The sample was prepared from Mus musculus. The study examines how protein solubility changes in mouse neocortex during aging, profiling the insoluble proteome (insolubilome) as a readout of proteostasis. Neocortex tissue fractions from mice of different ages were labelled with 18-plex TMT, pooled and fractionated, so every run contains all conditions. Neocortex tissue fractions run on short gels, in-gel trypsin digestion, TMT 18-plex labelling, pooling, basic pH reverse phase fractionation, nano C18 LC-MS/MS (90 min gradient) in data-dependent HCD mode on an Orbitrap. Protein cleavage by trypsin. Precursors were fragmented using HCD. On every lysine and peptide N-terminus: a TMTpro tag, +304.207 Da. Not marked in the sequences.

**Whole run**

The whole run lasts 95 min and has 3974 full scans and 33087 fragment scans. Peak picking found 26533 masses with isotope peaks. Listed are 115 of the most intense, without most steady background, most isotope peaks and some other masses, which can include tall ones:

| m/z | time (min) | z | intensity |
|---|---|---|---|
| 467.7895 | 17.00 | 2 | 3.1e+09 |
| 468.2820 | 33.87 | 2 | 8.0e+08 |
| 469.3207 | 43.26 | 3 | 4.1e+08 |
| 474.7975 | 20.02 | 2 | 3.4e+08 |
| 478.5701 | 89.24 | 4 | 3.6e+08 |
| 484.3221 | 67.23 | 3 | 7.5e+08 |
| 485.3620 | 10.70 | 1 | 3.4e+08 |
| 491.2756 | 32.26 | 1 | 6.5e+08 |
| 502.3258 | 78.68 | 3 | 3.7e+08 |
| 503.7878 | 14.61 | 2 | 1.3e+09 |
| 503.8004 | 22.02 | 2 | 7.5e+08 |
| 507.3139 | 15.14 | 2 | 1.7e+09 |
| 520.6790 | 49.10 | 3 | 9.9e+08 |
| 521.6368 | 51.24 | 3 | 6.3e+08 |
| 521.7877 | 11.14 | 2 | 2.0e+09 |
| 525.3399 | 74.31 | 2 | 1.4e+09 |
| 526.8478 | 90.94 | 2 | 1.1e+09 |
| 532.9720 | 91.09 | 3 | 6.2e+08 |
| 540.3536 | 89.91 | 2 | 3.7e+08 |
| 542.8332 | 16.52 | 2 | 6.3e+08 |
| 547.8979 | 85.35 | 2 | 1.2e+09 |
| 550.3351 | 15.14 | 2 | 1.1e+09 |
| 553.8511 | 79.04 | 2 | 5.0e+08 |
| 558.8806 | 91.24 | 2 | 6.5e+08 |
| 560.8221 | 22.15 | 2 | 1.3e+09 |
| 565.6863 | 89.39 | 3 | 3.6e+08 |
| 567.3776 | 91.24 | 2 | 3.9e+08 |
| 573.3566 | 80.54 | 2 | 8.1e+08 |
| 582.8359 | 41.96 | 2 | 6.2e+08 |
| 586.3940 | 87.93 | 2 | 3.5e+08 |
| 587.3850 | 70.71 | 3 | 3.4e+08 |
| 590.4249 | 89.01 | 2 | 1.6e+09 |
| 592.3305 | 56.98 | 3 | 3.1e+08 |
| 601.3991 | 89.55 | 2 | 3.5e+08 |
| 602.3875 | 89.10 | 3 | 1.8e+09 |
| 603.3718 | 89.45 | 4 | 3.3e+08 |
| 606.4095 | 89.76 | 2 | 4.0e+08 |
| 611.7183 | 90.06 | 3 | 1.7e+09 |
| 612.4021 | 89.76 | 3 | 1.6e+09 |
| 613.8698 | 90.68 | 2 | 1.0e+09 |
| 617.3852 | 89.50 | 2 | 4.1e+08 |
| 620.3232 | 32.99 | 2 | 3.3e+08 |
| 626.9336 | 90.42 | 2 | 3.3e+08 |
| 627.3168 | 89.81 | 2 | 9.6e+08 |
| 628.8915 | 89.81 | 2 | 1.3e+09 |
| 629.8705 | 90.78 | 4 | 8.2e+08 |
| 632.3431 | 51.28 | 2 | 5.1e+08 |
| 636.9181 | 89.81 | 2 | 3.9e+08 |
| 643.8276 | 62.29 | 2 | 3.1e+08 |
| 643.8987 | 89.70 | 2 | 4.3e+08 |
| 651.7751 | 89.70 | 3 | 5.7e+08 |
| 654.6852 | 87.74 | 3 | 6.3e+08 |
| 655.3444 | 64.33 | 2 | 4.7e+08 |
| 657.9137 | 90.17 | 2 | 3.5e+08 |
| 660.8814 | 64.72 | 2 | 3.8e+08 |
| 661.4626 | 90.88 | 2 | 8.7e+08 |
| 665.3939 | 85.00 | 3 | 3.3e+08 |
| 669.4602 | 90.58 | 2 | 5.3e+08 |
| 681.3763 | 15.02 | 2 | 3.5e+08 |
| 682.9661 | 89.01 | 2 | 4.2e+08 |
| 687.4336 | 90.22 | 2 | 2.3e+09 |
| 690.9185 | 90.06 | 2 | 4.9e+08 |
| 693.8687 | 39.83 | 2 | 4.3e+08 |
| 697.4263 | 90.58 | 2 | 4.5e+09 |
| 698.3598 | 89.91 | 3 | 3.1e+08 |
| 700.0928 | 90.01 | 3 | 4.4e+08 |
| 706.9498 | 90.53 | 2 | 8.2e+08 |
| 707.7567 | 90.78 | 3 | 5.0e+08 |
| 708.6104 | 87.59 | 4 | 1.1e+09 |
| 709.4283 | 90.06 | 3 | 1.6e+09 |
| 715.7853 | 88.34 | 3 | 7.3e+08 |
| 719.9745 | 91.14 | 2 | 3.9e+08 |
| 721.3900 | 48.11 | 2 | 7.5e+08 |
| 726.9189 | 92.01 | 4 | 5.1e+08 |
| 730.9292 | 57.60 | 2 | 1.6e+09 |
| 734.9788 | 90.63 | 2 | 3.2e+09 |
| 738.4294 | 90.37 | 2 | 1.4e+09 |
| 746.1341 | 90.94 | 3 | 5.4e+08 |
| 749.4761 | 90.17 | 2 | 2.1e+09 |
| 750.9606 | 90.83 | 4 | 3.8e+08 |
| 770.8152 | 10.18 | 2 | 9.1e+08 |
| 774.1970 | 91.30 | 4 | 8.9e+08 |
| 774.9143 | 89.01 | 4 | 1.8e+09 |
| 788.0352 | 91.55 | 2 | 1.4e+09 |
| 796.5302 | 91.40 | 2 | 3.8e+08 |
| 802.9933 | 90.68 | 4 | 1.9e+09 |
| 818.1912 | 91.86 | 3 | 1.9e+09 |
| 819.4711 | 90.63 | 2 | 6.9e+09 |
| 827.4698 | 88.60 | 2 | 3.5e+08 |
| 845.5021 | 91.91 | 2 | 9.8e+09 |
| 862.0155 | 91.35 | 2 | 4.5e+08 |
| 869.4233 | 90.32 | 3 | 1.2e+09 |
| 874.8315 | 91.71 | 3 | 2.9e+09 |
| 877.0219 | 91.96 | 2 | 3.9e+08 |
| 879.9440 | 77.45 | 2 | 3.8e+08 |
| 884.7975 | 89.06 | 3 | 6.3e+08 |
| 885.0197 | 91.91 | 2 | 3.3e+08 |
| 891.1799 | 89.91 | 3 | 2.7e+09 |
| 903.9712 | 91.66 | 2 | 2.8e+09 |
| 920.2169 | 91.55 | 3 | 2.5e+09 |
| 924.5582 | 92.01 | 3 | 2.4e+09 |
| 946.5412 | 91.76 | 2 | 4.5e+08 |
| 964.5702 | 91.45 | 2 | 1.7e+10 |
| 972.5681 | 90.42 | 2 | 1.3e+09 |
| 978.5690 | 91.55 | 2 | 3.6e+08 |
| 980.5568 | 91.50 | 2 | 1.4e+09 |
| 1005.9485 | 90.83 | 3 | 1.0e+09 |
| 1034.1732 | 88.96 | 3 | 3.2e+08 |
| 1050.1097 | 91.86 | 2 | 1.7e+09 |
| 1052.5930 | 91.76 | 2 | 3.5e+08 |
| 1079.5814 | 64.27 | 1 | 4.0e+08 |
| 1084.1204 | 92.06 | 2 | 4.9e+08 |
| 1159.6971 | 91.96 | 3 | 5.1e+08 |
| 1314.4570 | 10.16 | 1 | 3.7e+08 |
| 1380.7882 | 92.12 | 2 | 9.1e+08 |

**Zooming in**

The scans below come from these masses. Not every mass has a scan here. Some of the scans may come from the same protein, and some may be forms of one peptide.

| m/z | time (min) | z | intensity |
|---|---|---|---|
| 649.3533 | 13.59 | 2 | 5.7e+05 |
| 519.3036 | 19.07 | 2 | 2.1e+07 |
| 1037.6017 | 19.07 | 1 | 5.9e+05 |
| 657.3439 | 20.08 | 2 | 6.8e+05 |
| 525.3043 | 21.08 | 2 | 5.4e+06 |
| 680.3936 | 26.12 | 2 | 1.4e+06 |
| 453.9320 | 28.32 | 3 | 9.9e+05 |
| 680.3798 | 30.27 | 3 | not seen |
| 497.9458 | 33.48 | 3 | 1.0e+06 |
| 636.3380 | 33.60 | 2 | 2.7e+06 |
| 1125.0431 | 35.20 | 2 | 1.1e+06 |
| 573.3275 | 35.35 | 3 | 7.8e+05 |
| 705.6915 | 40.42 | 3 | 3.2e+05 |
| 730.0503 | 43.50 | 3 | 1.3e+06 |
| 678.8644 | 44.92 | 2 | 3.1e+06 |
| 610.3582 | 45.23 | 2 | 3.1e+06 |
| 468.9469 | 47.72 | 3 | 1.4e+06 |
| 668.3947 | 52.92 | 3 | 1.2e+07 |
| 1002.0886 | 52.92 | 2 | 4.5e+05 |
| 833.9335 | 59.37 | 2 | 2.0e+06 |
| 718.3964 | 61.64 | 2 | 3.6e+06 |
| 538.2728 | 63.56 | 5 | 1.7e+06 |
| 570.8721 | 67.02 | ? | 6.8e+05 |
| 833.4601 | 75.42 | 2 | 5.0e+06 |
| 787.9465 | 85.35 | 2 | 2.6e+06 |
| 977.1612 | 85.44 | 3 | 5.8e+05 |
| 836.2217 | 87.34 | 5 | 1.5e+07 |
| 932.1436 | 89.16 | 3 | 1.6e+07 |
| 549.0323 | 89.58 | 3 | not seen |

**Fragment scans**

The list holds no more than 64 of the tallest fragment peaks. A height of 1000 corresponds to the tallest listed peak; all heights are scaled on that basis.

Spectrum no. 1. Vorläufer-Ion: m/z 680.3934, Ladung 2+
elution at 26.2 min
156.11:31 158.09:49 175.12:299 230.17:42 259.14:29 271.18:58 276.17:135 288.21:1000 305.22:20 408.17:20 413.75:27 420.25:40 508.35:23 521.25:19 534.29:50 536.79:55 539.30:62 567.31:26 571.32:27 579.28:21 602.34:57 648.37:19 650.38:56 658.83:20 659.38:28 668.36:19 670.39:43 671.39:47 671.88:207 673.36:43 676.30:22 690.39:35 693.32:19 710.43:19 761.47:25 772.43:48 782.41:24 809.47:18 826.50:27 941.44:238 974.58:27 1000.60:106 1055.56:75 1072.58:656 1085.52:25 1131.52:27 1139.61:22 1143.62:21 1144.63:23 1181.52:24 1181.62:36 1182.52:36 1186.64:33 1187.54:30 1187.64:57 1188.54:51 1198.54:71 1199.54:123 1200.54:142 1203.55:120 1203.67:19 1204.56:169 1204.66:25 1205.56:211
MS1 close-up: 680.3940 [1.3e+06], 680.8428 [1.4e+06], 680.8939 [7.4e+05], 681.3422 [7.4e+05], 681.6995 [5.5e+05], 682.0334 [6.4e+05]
First choice: GGDRVPADLR (0.60); alternatively GGDRVPADIR (0.40)
Leucine and isoleucine cannot be told apart here.
Source protein: Sodium/potassium-transporting ATPase subunit alpha-2 (Atp1a2, Q6PIE5) (or a close relative)
Ions assigned (best match): 288.21 -> y2; 1072.58 -> b8; 175.12 -> y1; 671.88 -> prec-NH3 2+; 1055.56 -> b8-NH3; 271.18 -> y2-NH3; 536.79 -> b8 2+; 534.29 -> b3; 158.09 -> y1-NH3; 772.43 -> b5-NH3; 671.39 -> prec-H2O 2+; 673.36 -> b4-NH3; 670.39 -> y6; 690.39 -> b4; 571.32 -> y5; 413.75 -> y7 2+; 826.50 -> y7; 305.22 -> cleaved tag; 809.47 -> y7-NH3
Likely co-fragmented peptide: DFTNSSETR (2+, m/z 680.84): 276.17 -> y2; 567.31 -> b2; 579.28 -> y5; 668.36 -> b3; 693.32 -> y6; 782.41 -> b4; 941.44 -> y8; 1085.52 -> b7

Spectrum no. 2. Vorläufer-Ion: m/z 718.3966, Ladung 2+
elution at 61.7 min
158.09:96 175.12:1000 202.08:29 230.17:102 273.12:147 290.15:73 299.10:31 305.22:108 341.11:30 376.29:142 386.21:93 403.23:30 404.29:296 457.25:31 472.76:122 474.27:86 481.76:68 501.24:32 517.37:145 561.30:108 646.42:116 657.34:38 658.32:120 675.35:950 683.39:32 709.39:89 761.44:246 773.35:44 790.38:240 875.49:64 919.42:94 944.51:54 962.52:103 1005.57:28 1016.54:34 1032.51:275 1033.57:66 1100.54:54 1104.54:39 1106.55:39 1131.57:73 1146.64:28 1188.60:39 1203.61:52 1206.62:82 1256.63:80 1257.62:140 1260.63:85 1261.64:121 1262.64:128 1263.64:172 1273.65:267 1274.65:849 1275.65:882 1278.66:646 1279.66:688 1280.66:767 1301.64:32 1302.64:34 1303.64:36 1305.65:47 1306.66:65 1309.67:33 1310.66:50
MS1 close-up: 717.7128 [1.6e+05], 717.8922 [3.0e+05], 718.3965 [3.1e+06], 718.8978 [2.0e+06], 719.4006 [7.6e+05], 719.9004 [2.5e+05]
First choice: VLEDNSALDR (0.99)
Source protein: Dipeptidyl peptidase 4 (Dpp4, P28843)
Ions assigned: 175.12 -> y1; 675.35 -> y6; 404.29 -> b1; 1032.51 -> y9; 761.44 -> b4; 790.38 -> y7; 273.12 -> y2-NH3; 517.37 -> b2; 376.29 -> a1; 658.32 -> y6-NH3; 646.42 -> b3; 561.30 -> y5; 305.22 -> cleaved tag; 962.52 -> b6; 158.09 -> y1-NH3; 919.42 -> y8; 386.21 -> y3-NH3; 709.39 -> prec-H2O 2+; 474.27 -> y4; 290.15 -> y2; 875.49 -> b5; 944.51 -> b6-H2O; 773.35 -> y7-NH3; 657.34 -> y6-H2O; 1016.54 -> b7-NH3; 457.25 -> y4-NH3; 403.23 -> y3; 202.08 -> int. NS; 1146.64 -> b8

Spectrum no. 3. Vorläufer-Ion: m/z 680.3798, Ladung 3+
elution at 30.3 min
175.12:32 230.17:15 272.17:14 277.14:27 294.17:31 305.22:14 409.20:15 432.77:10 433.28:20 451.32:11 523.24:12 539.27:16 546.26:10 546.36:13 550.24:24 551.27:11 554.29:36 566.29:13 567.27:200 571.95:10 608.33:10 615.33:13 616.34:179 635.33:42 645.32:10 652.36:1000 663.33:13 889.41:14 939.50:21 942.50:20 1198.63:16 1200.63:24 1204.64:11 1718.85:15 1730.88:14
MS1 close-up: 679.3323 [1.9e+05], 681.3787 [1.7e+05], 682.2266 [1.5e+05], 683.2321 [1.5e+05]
First choice: QIQQEEDEKQR (0.90)
Source protein: Microtubule nucleation factor SSNA1 (Ssna1, Q9JJ94)
Ions assigned: 175.12 -> y1; 433.28 -> b1; 546.36 -> b2; 432.77 -> y4 2+

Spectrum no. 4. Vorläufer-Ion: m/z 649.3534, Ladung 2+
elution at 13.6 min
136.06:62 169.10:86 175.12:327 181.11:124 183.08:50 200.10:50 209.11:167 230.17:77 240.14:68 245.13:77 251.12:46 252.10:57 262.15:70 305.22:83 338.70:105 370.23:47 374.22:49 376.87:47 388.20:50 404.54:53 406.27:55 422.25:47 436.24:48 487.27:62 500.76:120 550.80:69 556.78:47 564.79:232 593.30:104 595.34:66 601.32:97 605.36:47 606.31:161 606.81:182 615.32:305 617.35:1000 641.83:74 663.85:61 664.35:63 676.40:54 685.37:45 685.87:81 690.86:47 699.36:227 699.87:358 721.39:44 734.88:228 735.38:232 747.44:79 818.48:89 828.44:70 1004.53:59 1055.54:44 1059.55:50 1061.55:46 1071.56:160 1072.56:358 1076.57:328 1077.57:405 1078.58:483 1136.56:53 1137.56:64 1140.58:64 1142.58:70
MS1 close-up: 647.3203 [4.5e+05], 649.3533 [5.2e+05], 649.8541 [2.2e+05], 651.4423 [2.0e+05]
First choice: TAQAAAAM[Oxidation]SR (0.90)
Source protein: Galactokinase (Galk1, Q9R0N0)
Ions assigned: 617.35 -> prec-CH4SO 2+; 175.12 -> y1; 818.48 -> b6; 305.22 -> cleaved tag; 747.44 -> b5; 245.13 -> y2-NH3; 262.15 -> y2; 828.44 -> y9-CH4SO; 487.27 -> y5-CH4SO; 406.27 -> b1; 676.40 -> b4; 605.36 -> b3

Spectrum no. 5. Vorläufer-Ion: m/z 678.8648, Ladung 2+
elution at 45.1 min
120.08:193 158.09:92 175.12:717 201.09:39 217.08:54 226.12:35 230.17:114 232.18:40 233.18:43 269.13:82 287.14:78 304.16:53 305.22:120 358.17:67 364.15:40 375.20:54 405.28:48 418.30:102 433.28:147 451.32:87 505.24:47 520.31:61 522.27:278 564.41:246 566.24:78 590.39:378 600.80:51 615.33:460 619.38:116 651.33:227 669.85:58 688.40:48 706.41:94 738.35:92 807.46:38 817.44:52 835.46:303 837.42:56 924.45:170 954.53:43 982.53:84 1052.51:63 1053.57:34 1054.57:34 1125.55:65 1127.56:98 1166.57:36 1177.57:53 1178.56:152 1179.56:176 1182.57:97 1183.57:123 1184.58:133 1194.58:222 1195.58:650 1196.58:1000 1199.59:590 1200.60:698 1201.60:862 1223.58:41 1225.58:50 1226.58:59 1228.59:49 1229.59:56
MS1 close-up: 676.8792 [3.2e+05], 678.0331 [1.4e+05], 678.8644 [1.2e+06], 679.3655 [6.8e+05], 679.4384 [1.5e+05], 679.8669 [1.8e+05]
First choice: QSVSEFAER (0.99)
Source protein: Nesprin-1 (Syne1, Q6ZWR6)
Ions assigned: 175.12 -> y1; 835.46 -> b5; 522.27 -> y4; 120.08 -> imm(F); 924.45 -> y8; 433.28 -> b1; 305.22 -> cleaved tag; 619.38 -> b3; 706.41 -> b4; 738.35 -> y6; 158.09 -> y1-NH3; 982.53 -> b6; 287.14 -> y2-NH3; 358.17 -> y3-NH3; 520.31 -> b2; 669.85 -> prec-H2O 2+; 837.42 -> y7; 375.20 -> y3; 304.16 -> y2; 817.44 -> b5-H2O; 688.40 -> b4-H2O; 405.28 -> a1; 505.24 -> y4-NH3; 954.53 -> a6; 364.15 -> int. SEF; 807.46 -> a5; 1054.57 -> b7 isotope; 1053.57 -> b7

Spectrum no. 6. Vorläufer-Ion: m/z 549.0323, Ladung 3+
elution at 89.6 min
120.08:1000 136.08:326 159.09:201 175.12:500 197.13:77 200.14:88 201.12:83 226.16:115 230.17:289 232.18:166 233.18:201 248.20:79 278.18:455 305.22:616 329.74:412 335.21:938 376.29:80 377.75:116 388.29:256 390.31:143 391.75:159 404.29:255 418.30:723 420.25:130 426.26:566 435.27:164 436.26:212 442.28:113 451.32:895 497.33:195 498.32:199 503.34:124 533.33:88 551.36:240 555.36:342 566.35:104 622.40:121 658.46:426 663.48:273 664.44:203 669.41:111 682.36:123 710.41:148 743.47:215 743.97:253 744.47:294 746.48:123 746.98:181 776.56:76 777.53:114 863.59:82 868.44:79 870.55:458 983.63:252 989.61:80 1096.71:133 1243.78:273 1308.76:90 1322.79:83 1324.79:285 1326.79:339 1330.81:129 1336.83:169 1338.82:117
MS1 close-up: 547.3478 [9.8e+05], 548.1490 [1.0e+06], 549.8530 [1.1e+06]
First choice: IHNLSILVK (0.99)
Source protein: Girdin (Ccdc88a, Q5SNZ0)
Ions assigned: 335.21 -> b3 2+; 451.32 -> y1; 418.30 -> b1; 305.22 -> cleaved tag; 426.26 -> b5-H2O 2+; 278.18 -> b2 2+; 555.36 -> b2; 663.48 -> y3; 435.27 -> b5 2+; 391.75 -> b4 2+; 390.31 -> a1; 669.41 -> b3; 863.59 -> y5; 776.56 -> y4

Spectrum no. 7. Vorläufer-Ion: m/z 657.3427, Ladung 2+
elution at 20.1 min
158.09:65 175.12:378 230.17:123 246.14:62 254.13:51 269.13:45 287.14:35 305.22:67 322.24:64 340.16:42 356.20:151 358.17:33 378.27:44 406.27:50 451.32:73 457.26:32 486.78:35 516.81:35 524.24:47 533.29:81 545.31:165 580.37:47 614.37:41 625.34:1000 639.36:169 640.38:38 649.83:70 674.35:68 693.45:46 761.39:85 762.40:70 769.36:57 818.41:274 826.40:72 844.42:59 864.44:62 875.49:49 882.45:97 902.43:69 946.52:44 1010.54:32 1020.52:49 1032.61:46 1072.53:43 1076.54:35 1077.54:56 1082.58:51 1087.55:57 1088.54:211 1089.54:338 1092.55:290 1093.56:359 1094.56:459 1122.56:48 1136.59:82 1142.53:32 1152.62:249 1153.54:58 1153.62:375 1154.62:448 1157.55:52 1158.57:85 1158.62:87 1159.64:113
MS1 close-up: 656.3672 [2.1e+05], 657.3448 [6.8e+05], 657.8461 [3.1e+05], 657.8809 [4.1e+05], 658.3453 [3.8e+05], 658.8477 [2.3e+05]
First choice: TM[Oxidation]SEGLAER (0.90)
Source protein: Valine--tRNA ligase, mitochondrial (Vars2, Q3U2A8)
Ions assigned: 625.34 -> prec-CH4SO 2+; 175.12 -> y1; 545.31 -> y5; 761.39 -> y7; 826.40 -> b5; 762.40 -> b5-CH4SO; 674.35 -> y6; 305.22 -> cleaved tag; 158.09 -> y1-NH3; 844.42 -> y8-CH4SO; 406.27 -> b1; 875.49 -> b6-CH4SO; 378.27 -> a1; 946.52 -> b7-CH4SO; 287.14 -> y2-NH3; 358.17 -> y3-NH3

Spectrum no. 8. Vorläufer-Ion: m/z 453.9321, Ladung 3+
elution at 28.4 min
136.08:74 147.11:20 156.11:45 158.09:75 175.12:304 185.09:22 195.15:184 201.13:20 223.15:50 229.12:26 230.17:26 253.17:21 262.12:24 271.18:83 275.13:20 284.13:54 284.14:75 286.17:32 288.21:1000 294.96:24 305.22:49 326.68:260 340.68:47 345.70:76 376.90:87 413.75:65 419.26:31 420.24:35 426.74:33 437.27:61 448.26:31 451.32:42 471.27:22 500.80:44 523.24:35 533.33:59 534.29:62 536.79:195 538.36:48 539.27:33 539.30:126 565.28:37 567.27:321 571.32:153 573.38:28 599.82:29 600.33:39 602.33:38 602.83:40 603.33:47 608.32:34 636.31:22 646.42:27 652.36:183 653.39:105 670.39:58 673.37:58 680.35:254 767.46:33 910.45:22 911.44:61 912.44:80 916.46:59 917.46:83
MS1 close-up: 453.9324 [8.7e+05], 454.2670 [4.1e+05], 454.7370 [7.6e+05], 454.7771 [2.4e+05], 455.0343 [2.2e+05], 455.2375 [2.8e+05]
First choice: GGDRVPADLR (0.60); alternatively GGDRVPADIR (0.40)
Leucine and isoleucine cannot be told apart here.
Source protein: Sodium/potassium-transporting ATPase subunit alpha-2 (Atp1a2, Q6PIE5) (or a close relative)
Ions assigned (best match): 288.21 -> y2; 175.12 -> y1; 536.79 -> b8 2+; 571.32 -> y5; 271.18 -> y2-NH3; 345.70 -> b4 2+; 158.09 -> y1-NH3; 413.75 -> y7 2+; 534.29 -> b3; 670.39 -> y6; 673.37 -> b4-NH3; 284.13 -> int. PAD; 305.22 -> cleaved tag; 286.17 -> y5 2+; 419.26 -> b2; 229.12 -> int. DL; 471.27 -> y8 2+; 201.13 -> int. DL-CO

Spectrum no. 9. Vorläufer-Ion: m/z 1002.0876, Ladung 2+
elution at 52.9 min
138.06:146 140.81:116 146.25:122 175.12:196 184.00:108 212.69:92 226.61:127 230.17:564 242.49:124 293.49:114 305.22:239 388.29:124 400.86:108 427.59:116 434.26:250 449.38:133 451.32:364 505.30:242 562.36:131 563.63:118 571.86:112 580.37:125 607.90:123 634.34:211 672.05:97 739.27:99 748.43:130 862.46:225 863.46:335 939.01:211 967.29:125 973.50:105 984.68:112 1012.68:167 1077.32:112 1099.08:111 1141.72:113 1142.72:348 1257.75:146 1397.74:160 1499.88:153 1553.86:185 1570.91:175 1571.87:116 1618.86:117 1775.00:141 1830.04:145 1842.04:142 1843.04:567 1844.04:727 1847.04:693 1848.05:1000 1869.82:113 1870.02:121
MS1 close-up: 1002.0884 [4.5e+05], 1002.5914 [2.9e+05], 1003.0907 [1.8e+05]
First choice: EAELDEKEK (0.99)
Source protein: Isoform 7 of Ankyrin-2 (Ank2, Q8C8R3-7)
Ions assigned: 451.32 -> y1; 434.26 -> b1; 505.30 -> b2; 305.22 -> cleaved tag; 862.46 -> b5; 634.34 -> b3; 1012.68 -> y3; 562.36 -> y2-H2O; 580.37 -> y2; 1141.72 -> y4

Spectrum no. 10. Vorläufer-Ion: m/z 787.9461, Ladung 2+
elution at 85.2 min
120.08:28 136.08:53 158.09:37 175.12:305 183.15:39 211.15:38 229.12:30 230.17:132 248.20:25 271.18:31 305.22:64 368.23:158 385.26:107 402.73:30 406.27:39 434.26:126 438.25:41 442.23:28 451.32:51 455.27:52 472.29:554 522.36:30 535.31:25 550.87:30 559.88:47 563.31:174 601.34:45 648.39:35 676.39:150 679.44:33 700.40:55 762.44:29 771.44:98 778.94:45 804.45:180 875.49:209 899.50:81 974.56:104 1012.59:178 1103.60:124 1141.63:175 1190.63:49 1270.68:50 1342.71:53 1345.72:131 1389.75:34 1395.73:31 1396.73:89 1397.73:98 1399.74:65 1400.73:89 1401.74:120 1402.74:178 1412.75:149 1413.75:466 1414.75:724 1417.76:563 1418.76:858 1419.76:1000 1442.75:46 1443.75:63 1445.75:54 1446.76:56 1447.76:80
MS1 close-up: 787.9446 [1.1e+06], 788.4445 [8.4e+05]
First choice: EELQAVESPLR (0.99)
Source protein: Constitutive coactivator of peroxisome proliferator-activated receptor gamma (Fam120b, Q6RI63)
Ions assigned: 472.29 -> y4; 175.12 -> y1; 875.49 -> b5; 804.45 -> b4; 1012.59 -> y9; 1141.63 -> y10; 563.31 -> b2; 368.23 -> y3-NH3; 676.39 -> b3; 434.26 -> b1; 1103.60 -> b7; 385.26 -> y3; 974.56 -> b6; 771.44 -> y7; 899.50 -> y8; 305.22 -> cleaved tag; 700.40 -> y6; 455.27 -> y4-NH3; 1190.63 -> b8; 778.94 -> prec-H2O 2+; 601.34 -> y5; 406.27 -> a1; 158.09 -> y1-NH3; 648.39 -> a3; 271.18 -> y2-NH3; 442.23 -> int. ELQA; 535.31 -> a2

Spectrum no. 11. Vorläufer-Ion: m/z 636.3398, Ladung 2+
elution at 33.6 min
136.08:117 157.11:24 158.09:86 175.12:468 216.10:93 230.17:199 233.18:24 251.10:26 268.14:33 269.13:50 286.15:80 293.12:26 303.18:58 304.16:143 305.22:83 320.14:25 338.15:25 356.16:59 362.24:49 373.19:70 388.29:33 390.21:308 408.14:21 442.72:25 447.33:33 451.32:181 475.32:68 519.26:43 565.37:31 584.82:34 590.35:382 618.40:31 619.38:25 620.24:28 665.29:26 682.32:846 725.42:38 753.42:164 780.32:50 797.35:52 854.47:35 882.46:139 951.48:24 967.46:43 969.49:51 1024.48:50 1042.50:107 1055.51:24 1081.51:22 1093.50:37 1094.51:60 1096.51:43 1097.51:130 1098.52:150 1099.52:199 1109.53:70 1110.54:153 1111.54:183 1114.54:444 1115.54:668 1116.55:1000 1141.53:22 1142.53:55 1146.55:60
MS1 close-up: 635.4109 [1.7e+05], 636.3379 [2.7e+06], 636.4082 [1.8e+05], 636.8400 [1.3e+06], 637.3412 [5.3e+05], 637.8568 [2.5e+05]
First choice: GLDYESQR (0.99)
Source protein: Golgb1 protein (Golgb1, B2RWW2)
Ions assigned: 682.32 -> y5; 175.12 -> y1; 590.35 -> b3; 390.21 -> y3; 753.42 -> b4; 882.46 -> b5; 136.08 -> imm(Y); 158.09 -> y1-NH3; 305.22 -> cleaved tag; 286.15 -> y2-NH3; 373.19 -> y3-NH3; 475.32 -> b2; 303.18 -> y2; 797.35 -> y6; 969.49 -> b6; 780.32 -> y6-NH3; 362.24 -> b1; 519.26 -> y4; 725.42 -> a4; 854.47 -> a5; 447.33 -> a2; 665.29 -> y5-NH3; 951.48 -> b6-H2O; 157.11 -> y1-H2O; 408.14 -> int. DYE

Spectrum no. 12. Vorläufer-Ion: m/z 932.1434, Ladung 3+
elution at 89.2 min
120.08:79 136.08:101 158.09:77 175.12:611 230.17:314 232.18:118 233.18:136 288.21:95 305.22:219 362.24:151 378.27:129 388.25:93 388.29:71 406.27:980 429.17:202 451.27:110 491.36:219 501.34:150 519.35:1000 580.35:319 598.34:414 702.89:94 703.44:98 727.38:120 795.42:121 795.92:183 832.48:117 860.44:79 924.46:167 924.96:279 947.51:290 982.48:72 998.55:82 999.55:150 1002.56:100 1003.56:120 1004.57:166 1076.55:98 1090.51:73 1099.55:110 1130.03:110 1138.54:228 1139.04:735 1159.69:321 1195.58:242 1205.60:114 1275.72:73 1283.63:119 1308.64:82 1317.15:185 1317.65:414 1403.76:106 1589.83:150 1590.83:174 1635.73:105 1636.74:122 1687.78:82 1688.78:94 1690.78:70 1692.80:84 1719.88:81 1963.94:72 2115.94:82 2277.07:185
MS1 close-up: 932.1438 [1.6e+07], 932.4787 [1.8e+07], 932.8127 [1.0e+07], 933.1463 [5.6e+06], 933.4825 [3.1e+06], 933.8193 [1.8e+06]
First choice: TLPSEDEEGEEDKEFYLR (0.99)
Source protein: Nesprin-1 (Syne1, Q6ZWR6)
Ions assigned: 519.35 -> b2; 406.27 -> b1; 175.12 -> y1; 598.34 -> y4; 1159.69 -> y6; 580.35 -> y6 2+; 947.51 -> b6; 924.96 -> y12 2+ isotope; 1138.54 -> y16 2+; 491.36 -> a2; 305.22 -> cleaved tag; 429.17 -> int. PSED; 795.92 -> y10 2+ isotope; 1590.83 -> y10 isotope; 924.46 -> y12 2+; 501.34 -> b2-H2O; 1589.83 -> y10; 378.27 -> a1; 1636.74 -> b12 isotope; 795.42 -> y10 2+; 727.38 -> y5; 832.48 -> b5; 1205.60 -> b8; 1130.03 -> y16-NH3 2+; 451.27 -> y3; 1403.76 -> y8; 1635.73 -> b12; 136.08 -> imm(Y); 703.44 -> b4; 1076.55 -> b7; 288.21 -> y2; 120.08 -> imm(F); 158.09 -> y1-NH3

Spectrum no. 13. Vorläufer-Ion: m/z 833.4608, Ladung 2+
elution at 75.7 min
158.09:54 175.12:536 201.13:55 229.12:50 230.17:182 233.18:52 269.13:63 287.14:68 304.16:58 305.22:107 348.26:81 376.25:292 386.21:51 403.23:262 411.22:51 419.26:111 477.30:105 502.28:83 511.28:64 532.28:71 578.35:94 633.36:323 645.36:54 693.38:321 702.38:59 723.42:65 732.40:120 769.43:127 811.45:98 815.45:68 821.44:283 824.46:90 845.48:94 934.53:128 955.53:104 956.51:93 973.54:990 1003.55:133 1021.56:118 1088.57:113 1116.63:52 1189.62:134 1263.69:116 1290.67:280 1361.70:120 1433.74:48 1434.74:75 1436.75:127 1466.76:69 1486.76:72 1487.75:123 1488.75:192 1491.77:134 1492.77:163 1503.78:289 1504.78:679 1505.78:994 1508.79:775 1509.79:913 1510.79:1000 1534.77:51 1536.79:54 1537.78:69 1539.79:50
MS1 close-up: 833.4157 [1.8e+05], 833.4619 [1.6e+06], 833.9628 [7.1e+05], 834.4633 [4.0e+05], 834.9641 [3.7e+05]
First choice: ATTDQLSLEVER (0.99)
Source protein: Nesprin-1 (Syne1, Q6ZWR6)
Ions assigned: 973.54 -> y8; 175.12 -> y1; 693.38 -> b4; 376.25 -> b1; 821.44 -> b5; 1290.67 -> y11; 403.23 -> y3; 1189.62 -> y10; 1003.55 -> b7-H2O; 934.53 -> b6; 732.40 -> y6; 1021.56 -> b7; 1263.69 -> b9; 1088.57 -> y9; 305.22 -> cleaved tag; 477.30 -> b2; 955.53 -> y8-H2O; 845.48 -> y7; 578.35 -> b3; 956.51 -> y8-NH3; 824.46 -> prec-H2O 2+; 348.26 -> a1; 532.28 -> y4; 287.14 -> y2-NH3; 304.16 -> y2; 201.13 -> int. LS; 645.36 -> y5; 158.09 -> y1-NH3; 1116.63 -> b8-H2O; 386.21 -> y3-NH3; 229.12 -> int. EV

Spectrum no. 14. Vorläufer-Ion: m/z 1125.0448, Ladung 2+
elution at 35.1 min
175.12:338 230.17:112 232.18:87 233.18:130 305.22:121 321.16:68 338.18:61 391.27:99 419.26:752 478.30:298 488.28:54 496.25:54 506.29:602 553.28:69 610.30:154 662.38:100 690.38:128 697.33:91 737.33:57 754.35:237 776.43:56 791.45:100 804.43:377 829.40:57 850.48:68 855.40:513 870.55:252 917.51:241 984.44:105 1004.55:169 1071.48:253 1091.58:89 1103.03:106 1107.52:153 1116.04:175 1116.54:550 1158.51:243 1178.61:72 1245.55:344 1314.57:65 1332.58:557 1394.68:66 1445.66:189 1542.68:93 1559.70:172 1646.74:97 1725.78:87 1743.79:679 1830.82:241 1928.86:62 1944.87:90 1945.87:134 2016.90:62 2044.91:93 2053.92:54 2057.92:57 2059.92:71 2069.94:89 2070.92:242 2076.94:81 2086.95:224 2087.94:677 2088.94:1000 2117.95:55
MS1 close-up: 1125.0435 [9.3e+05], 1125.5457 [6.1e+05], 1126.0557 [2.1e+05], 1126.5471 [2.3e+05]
First choice: NSPSNLSSSSETGSGGGTYR (0.99)
Source protein: Signal-induced proliferation-associated 1-like protein 1 (Sipa1l1, Q8C0T5)
Ions assigned: 419.26 -> b1; 1743.79 -> y18; 506.29 -> b2; 1332.58 -> y14; 1116.54 -> prec-NH3 2+; 855.40 -> y9; 804.43 -> b5; 1245.55 -> y13; 175.12 -> y1; 478.30 -> a2; 1071.48 -> y11; 1158.51 -> y12; 917.51 -> b6; 1830.82 -> y19; 754.35 -> y8; 1445.66 -> y15; 1116.04 -> prec-H2O 2+; 1559.70 -> y16; 1004.55 -> b7; 610.30 -> y6; 690.38 -> b4; 305.22 -> cleaved tag; 984.44 -> y10; 662.38 -> a4; 391.27 -> a1; 1646.74 -> y17; 1542.68 -> y16-NH3; 697.33 -> y7; 1091.58 -> b8; 1725.78 -> y18-H2O; 1178.61 -> b9; 553.28 -> y5; 321.16 -> y2-NH3; 1394.68 -> b11; 1314.57 -> y14-H2O; 338.18 -> y2; 737.33 -> y8-NH3; 2057.92 -> b19-NH3; 776.43 -> a5; 496.25 -> y4; 488.28 -> b2-H2O

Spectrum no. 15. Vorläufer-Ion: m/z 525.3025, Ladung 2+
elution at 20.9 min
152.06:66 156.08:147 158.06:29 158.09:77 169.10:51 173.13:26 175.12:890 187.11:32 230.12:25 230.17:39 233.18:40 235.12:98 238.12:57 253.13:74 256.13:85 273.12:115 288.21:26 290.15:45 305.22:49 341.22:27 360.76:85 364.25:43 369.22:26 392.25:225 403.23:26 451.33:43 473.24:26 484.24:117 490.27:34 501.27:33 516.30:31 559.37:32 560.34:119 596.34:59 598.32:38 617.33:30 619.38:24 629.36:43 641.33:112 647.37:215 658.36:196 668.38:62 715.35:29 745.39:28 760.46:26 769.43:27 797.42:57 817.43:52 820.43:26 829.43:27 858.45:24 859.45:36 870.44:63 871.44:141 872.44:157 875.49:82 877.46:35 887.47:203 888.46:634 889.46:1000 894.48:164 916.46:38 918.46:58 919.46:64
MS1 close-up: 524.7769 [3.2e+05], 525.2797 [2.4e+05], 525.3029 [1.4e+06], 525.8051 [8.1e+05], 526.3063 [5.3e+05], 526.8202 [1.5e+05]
First choice: SPASIDR (0.99)
Source protein: Signal-induced proliferation-associated 1-like protein 1 (Sipa1l1, Q8C0T5)
Ions assigned: 175.12 -> y1; 392.25 -> b1; 647.37 -> b4; 658.36 -> y6; 560.34 -> b3; 484.24 -> int. PASID; 273.12 -> y2-NH3; 641.33 -> y6-NH3; 256.13 -> int. PAS; 875.49 -> b6; 158.09 -> y1-NH3; 238.12 -> int. PAS-H2O; 305.22 -> cleaved tag; 290.15 -> y2; 364.25 -> a1; 629.36 -> b4-H2O; 490.27 -> y4; 516.30 -> prec-H2O 2+; 369.22 -> int. PASI; 760.46 -> b5; 403.23 -> y3; 473.24 -> y4-NH3; 619.38 -> a4

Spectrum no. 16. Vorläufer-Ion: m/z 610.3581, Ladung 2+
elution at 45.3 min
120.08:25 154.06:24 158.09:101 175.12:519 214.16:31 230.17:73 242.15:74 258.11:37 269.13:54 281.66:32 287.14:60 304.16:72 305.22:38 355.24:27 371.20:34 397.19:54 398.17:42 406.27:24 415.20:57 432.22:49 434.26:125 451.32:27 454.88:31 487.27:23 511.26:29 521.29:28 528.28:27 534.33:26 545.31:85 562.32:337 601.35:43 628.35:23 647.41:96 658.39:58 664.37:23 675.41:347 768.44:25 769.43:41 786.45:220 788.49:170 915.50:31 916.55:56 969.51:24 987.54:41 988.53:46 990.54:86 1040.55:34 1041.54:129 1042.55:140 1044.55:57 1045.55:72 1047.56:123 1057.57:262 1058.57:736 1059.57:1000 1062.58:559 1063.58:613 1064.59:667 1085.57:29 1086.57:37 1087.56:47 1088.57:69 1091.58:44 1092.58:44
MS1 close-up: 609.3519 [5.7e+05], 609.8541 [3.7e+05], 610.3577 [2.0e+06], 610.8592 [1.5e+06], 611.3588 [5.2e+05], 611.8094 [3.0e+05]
First choice: EQILQER (0.99)
Source protein: Nesprin-1 (Syne1, Q6ZWR6)
Ions assigned: 175.12 -> y1; 675.41 -> b3; 562.32 -> b2; 786.45 -> y6; 788.49 -> b4; 434.26 -> b1; 158.09 -> y1-NH3; 647.41 -> a3; 545.31 -> y4; 304.16 -> y2; 287.14 -> y2-NH3; 658.39 -> y5; 415.20 -> y3-NH3; 916.55 -> b5; 432.22 -> y3; 601.35 -> prec-H2O 2+; 769.43 -> y6-NH3; 305.22 -> cleaved tag; 371.20 -> int. LQE; 528.28 -> y4-NH3; 355.24 -> int. QIL; 534.33 -> a2; 768.44 -> y6-H2O; 406.27 -> a1

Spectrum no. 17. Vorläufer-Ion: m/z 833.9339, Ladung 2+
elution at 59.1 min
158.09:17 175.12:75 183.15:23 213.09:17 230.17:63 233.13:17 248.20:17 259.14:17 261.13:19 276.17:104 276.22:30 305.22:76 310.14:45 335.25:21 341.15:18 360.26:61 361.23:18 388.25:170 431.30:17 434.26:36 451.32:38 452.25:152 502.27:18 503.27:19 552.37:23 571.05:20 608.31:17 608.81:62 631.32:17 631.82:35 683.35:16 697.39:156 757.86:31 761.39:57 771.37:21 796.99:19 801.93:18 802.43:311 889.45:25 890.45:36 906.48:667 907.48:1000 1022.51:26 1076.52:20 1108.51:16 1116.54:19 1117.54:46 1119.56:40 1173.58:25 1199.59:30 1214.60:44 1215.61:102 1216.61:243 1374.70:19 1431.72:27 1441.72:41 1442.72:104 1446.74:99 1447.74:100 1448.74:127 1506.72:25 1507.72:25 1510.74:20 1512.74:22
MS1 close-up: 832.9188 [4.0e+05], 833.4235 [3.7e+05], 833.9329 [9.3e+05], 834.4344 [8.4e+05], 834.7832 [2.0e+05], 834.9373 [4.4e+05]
First choice: M[Oxidation]PPDPYLQETR (0.90)
Source protein: Proline-rich transmembrane protein 1 (Prrt1, O35449)
Ions assigned: 906.48 -> y7; 697.39 -> b4-CH4SO; 452.25 -> b1; 276.17 -> y2; 1215.61 -> y10; 305.22 -> cleaved tag; 175.12 -> y1; 761.39 -> b4; 310.14 -> int. PPD; 889.45 -> y7-NH3; 801.93 -> prec-CH4SO 2+; 502.27 -> int. PYLQ; 259.14 -> y2-NH3; 631.32 -> int. PYLQE; 158.09 -> y1-NH3; 608.31 -> y10 2+; 683.35 -> int. PPDPYL

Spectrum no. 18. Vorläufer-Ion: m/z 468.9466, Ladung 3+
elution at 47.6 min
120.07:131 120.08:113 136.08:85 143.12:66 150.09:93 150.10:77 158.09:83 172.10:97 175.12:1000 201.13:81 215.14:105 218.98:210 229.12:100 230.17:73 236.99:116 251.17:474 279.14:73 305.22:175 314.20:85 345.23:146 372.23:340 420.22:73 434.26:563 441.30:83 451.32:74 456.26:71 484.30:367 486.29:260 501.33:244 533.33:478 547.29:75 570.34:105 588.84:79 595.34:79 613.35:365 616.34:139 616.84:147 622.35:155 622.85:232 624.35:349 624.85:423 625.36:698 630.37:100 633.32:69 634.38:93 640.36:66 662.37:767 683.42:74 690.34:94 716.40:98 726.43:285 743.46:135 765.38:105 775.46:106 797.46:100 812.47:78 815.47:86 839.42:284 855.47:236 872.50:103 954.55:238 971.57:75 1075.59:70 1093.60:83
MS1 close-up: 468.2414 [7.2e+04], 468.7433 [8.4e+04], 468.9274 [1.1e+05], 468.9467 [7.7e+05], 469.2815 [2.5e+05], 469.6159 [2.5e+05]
First choice: EVELEGIRR (0.99)
Source protein: Golgb1 protein (Golgb1, B2RWW2)
Ions assigned: 175.12 -> y1; 662.37 -> b3; 434.26 -> b1; 533.33 -> b2; 251.17 -> y4 2+; 484.30 -> y4-NH3; 613.35 -> y5-NH3; 372.23 -> y6 2+; 726.43 -> y6-NH3; 486.29 -> y8 2+; 501.33 -> y4; 954.55 -> y8-NH3; 855.47 -> y7-NH3; 305.22 -> cleaved tag; 743.46 -> y6; 775.46 -> b4; 872.50 -> y7; 229.12 -> int. VE; 630.37 -> y5; 634.38 -> a3; 314.20 -> y2-NH3; 158.09 -> y1-NH3; 201.13 -> int. VE-CO; 971.57 -> y8; 456.26 -> int. EGIR

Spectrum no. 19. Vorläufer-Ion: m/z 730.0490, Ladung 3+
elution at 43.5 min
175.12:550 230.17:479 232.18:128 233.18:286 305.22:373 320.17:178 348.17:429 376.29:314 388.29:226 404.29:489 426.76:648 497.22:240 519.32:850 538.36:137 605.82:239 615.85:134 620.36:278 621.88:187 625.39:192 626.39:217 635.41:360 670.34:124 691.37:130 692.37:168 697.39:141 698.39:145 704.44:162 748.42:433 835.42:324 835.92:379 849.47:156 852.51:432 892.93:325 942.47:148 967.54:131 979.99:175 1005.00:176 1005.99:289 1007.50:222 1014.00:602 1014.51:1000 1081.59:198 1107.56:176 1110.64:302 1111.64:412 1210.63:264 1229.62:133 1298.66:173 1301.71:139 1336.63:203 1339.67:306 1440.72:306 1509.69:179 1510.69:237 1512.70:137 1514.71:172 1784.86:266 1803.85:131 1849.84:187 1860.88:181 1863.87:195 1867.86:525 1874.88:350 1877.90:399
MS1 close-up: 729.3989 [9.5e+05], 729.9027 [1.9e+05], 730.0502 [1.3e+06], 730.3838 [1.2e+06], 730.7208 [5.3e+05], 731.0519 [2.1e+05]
First choice: VDTQTEENDMNKR (0.99)
Source protein: [F-actin]-monooxygenase MICAL2 (Mical2, Q8BML1)
Ions assigned: 519.32 -> b2; 426.76 -> y4 2+; 175.12 -> y1; 404.29 -> b1; 748.42 -> b4; 852.51 -> y4; 835.92 -> y11 2+ isotope; 305.22 -> cleaved tag; 892.93 -> y12 2+; 835.42 -> y11 2+; 376.29 -> a1; 1440.72 -> y9; 1339.67 -> y8; 620.36 -> b3; 1784.86 -> y12; 1210.63 -> y7; 605.82 -> y7 2+; 1336.63 -> b9; 1081.59 -> y6; 1107.56 -> b7; 704.44 -> y3-NH3; 849.47 -> b5; 967.54 -> y5; 670.34 -> y8 2+

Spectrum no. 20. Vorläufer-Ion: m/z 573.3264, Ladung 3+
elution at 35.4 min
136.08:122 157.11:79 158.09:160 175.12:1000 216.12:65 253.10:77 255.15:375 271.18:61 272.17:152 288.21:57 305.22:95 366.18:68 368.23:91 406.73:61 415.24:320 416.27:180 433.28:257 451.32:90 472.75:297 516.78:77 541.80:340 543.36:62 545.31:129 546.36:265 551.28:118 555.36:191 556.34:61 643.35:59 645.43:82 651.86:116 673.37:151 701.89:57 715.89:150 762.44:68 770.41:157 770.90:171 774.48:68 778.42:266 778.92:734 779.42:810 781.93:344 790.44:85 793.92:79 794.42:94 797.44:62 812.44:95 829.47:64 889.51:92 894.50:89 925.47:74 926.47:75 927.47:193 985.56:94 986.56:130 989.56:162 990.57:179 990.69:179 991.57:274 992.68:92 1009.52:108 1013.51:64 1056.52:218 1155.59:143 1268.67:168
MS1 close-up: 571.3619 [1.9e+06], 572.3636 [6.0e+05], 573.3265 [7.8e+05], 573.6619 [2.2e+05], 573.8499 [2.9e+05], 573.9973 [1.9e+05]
First choice: QLVEDRQEQIR (0.99)
Source protein: HAUS augmin-like complex subunit 5 (Haus5, Q9D786)
Ions assigned: 175.12 -> y1; 415.24 -> y6 2+; 472.75 -> y7 2+; 546.36 -> b2; 433.28 -> b1; 1056.52 -> y8-NH3; 927.47 -> y7-NH3; 416.27 -> y3; 1268.67 -> y10-NH3; 158.09 -> y1-NH3; 673.37 -> y5; 715.89 -> b9 2+; 1155.59 -> y9-NH3; 545.31 -> y4; 651.86 -> b8 2+; 305.22 -> cleaved tag; 812.44 -> y6-NH3; 889.51 -> b5; 645.43 -> b3; 157.11 -> y1-H2O; 774.48 -> b4; 829.47 -> y6; 406.73 -> y6-NH3 2+; 271.18 -> y2-NH3; 643.35 -> y10 2+; 288.21 -> y2

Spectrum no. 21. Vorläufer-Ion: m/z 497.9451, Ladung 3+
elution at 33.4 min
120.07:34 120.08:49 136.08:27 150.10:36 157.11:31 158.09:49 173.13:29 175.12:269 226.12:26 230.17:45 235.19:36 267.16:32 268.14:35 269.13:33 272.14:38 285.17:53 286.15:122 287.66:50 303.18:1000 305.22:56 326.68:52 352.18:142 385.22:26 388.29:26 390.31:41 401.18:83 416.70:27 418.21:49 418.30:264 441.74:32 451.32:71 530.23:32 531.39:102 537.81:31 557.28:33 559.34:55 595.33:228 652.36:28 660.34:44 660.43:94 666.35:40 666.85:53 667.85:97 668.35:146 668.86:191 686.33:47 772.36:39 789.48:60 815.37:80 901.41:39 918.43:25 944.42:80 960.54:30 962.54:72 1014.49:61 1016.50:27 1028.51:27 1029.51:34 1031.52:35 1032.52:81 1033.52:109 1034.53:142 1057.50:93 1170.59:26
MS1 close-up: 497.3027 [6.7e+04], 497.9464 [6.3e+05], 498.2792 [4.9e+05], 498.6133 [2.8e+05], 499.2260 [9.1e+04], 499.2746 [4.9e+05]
First choice: LLEEERDQR (0.99)
Source protein: Golgb1 protein (Golgb1, B2RWW2)
Ions assigned: 303.18 -> y2; 175.12 -> y1; 418.30 -> b1; 595.33 -> b7 2+; 352.18 -> y5 2+; 286.15 -> y2-NH3; 531.39 -> b2; 660.43 -> b3; 1057.50 -> y8-NH3; 401.18 -> y3-NH3; 815.37 -> y6-NH3; 944.42 -> y7-NH3; 789.48 -> b4; 305.22 -> cleaved tag; 285.17 -> y2-H2O; 287.66 -> y4 2+; 418.21 -> y3; 158.09 -> y1-NH3; 686.33 -> y5-NH3; 390.31 -> a1; 272.14 -> int. RD; 557.28 -> y4-NH3; 530.23 -> int. EERD; 157.11 -> y1-H2O; 537.81 -> b6 2+; 416.70 -> y6 2+

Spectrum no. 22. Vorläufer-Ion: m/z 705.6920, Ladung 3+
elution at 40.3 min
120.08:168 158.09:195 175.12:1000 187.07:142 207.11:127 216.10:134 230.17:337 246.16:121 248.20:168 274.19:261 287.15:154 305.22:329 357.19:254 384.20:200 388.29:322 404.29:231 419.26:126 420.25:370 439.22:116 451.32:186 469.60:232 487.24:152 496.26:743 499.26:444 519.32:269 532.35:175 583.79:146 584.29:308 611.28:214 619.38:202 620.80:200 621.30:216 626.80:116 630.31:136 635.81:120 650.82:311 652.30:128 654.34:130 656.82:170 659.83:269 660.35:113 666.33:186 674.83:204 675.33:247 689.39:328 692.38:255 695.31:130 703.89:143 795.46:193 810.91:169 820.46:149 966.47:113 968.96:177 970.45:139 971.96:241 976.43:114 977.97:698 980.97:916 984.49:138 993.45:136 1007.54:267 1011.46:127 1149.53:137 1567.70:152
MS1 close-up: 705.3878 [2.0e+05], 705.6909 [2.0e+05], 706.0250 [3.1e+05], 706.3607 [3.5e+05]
First choice: GGISSGGEGVQDRDSSFR (0.99)
Source protein: A-kinase anchor protein 8 (Akap8, Q9DBR0)
Ions assigned: 175.12 -> y1; 496.26 -> y4; 305.22 -> cleaved tag; 611.28 -> y5; 619.38 -> b4; 384.20 -> y6 2+; 158.09 -> y1-NH3; 532.35 -> b3; 120.08 -> imm(F); 820.46 -> b7; 583.79 -> y10 2+; 1149.53 -> y10-NH3; 993.45 -> y8-NH3; 419.26 -> b2

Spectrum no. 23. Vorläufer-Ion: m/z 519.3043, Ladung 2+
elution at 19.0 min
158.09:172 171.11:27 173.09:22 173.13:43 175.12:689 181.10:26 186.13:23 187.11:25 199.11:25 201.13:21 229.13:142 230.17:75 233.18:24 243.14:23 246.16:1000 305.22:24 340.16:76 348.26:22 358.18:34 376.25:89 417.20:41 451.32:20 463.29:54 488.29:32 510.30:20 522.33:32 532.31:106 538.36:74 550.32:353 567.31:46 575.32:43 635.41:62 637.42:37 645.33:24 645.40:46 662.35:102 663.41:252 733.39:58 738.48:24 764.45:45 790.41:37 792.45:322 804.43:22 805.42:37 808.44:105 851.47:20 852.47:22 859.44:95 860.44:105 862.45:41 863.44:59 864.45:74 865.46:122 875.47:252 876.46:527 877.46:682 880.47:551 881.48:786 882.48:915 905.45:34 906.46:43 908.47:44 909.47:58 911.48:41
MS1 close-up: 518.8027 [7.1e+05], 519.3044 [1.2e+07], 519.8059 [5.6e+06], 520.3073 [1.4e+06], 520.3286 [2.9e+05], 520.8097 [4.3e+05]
First choice: ASSIEAR (0.99)
Source protein: Endoplasmic reticulum resident protein 29 (Erp29, P57759)
Ions assigned: 246.16 -> y2; 175.12 -> y1; 550.32 -> b3; 792.45 -> b5; 663.41 -> b4; 158.09 -> y1-NH3; 229.13 -> y2-NH3; 532.31 -> b3-H2O; 662.35 -> y6; 376.25 -> b1; 635.41 -> a4; 463.29 -> b2; 645.40 -> b4-H2O; 764.45 -> a5; 575.32 -> y5; 417.20 -> int. SSIE; 358.18 -> y3-NH3; 522.33 -> a3; 488.29 -> y4; 305.22 -> cleaved tag; 645.33 -> y6-NH3; 348.26 -> a1; 510.30 -> prec-H2O 2+

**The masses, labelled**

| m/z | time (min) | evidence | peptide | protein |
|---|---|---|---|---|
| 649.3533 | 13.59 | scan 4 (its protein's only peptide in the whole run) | TAQAAAAM[Oxidation]SR | Galk1 (rests on one peptide) |
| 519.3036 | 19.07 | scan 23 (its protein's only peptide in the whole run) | ASSIEAR | Erp29 (rests on one peptide) |
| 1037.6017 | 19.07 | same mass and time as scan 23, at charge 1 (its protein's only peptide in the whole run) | ASSIEAR | Erp29 (rests on one peptide) |
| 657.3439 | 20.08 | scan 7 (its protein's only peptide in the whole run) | TM[Oxidation]SEGLAER | Vars2 (rests on one peptide) |
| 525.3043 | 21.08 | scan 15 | SPASIDR | Sipa1l1 |
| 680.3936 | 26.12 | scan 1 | GGDRVPADLR (I or L uncertain) | Atp1a2 (or a close relative) |
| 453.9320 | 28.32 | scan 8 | GGDRVPADLR (I or L uncertain) | Atp1a2 (or a close relative) |
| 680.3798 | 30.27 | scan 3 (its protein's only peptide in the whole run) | QIQQEEDEKQR | Ssna1 (rests on one peptide) |
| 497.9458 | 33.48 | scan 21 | LLEEERDQR | Golgb1 |
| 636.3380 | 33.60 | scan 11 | GLDYESQR | Golgb1 |
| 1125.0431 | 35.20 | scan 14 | NSPSNLSSSSETGSGGGTYR | Sipa1l1 |
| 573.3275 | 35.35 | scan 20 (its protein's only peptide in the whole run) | QLVEDRQEQIR | Haus5 (rests on one peptide) |
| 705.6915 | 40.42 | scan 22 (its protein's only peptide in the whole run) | GGISSGGEGVQDRDSSFR | Akap8 (rests on one peptide) |
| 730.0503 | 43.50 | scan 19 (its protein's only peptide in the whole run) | VDTQTEENDMNKR | Mical2 (rests on one peptide) |
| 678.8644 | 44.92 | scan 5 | QSVSEFAER | Syne1 |
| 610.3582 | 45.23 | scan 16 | EQILQER | Syne1 |
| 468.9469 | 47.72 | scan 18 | EVELEGIRR | Golgb1 |
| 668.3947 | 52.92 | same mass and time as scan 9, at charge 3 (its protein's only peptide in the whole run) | EAELDEKEK | Ank2 (rests on one peptide) |
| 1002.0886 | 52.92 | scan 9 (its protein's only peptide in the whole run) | EAELDEKEK | Ank2 (rests on one peptide) |
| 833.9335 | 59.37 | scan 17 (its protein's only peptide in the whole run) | M[Oxidation]PPDPYLQETR | Prrt1 (rests on one peptide) |
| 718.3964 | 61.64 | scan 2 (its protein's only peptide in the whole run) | VLEDNSALDR | Dpp4 (rests on one peptide) |
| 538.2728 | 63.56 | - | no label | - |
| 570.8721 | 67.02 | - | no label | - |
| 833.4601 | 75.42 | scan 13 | ATTDQLSLEVER | Syne1 |
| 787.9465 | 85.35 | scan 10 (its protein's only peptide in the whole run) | EELQAVESPLR | Fam120b (rests on one peptide) |
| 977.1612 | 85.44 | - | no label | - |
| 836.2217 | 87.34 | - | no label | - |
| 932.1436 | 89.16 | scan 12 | TLPSEDEEGEEDKEFYLR | Syne1 |
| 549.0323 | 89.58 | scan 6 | IHNLSILVK | Ccdc88a |

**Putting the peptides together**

- Scans 5, 12, 13 and 16: 4 peptides of Nesprin-1 (Syne1, Q6ZWR6). These scans cover residues 1564-1572, 1948-1959, 3060-3066 and 8305-8322 of its 8799 residues.
- Scans 11, 18 and 21: 3 peptides of Golgb1 protein (Golgb1, B2RWW2). These scans cover residues 782-789, 1064-1072 and 3135-3143 of its 3238 residues.
- Scans 14 and 15: 2 peptides of Signal-induced proliferation-associated 1-like protein 1 (Sipa1l1, Q8C0T5). These scans cover residues 1148-1167 and 1181-1187 of its 1782 residues.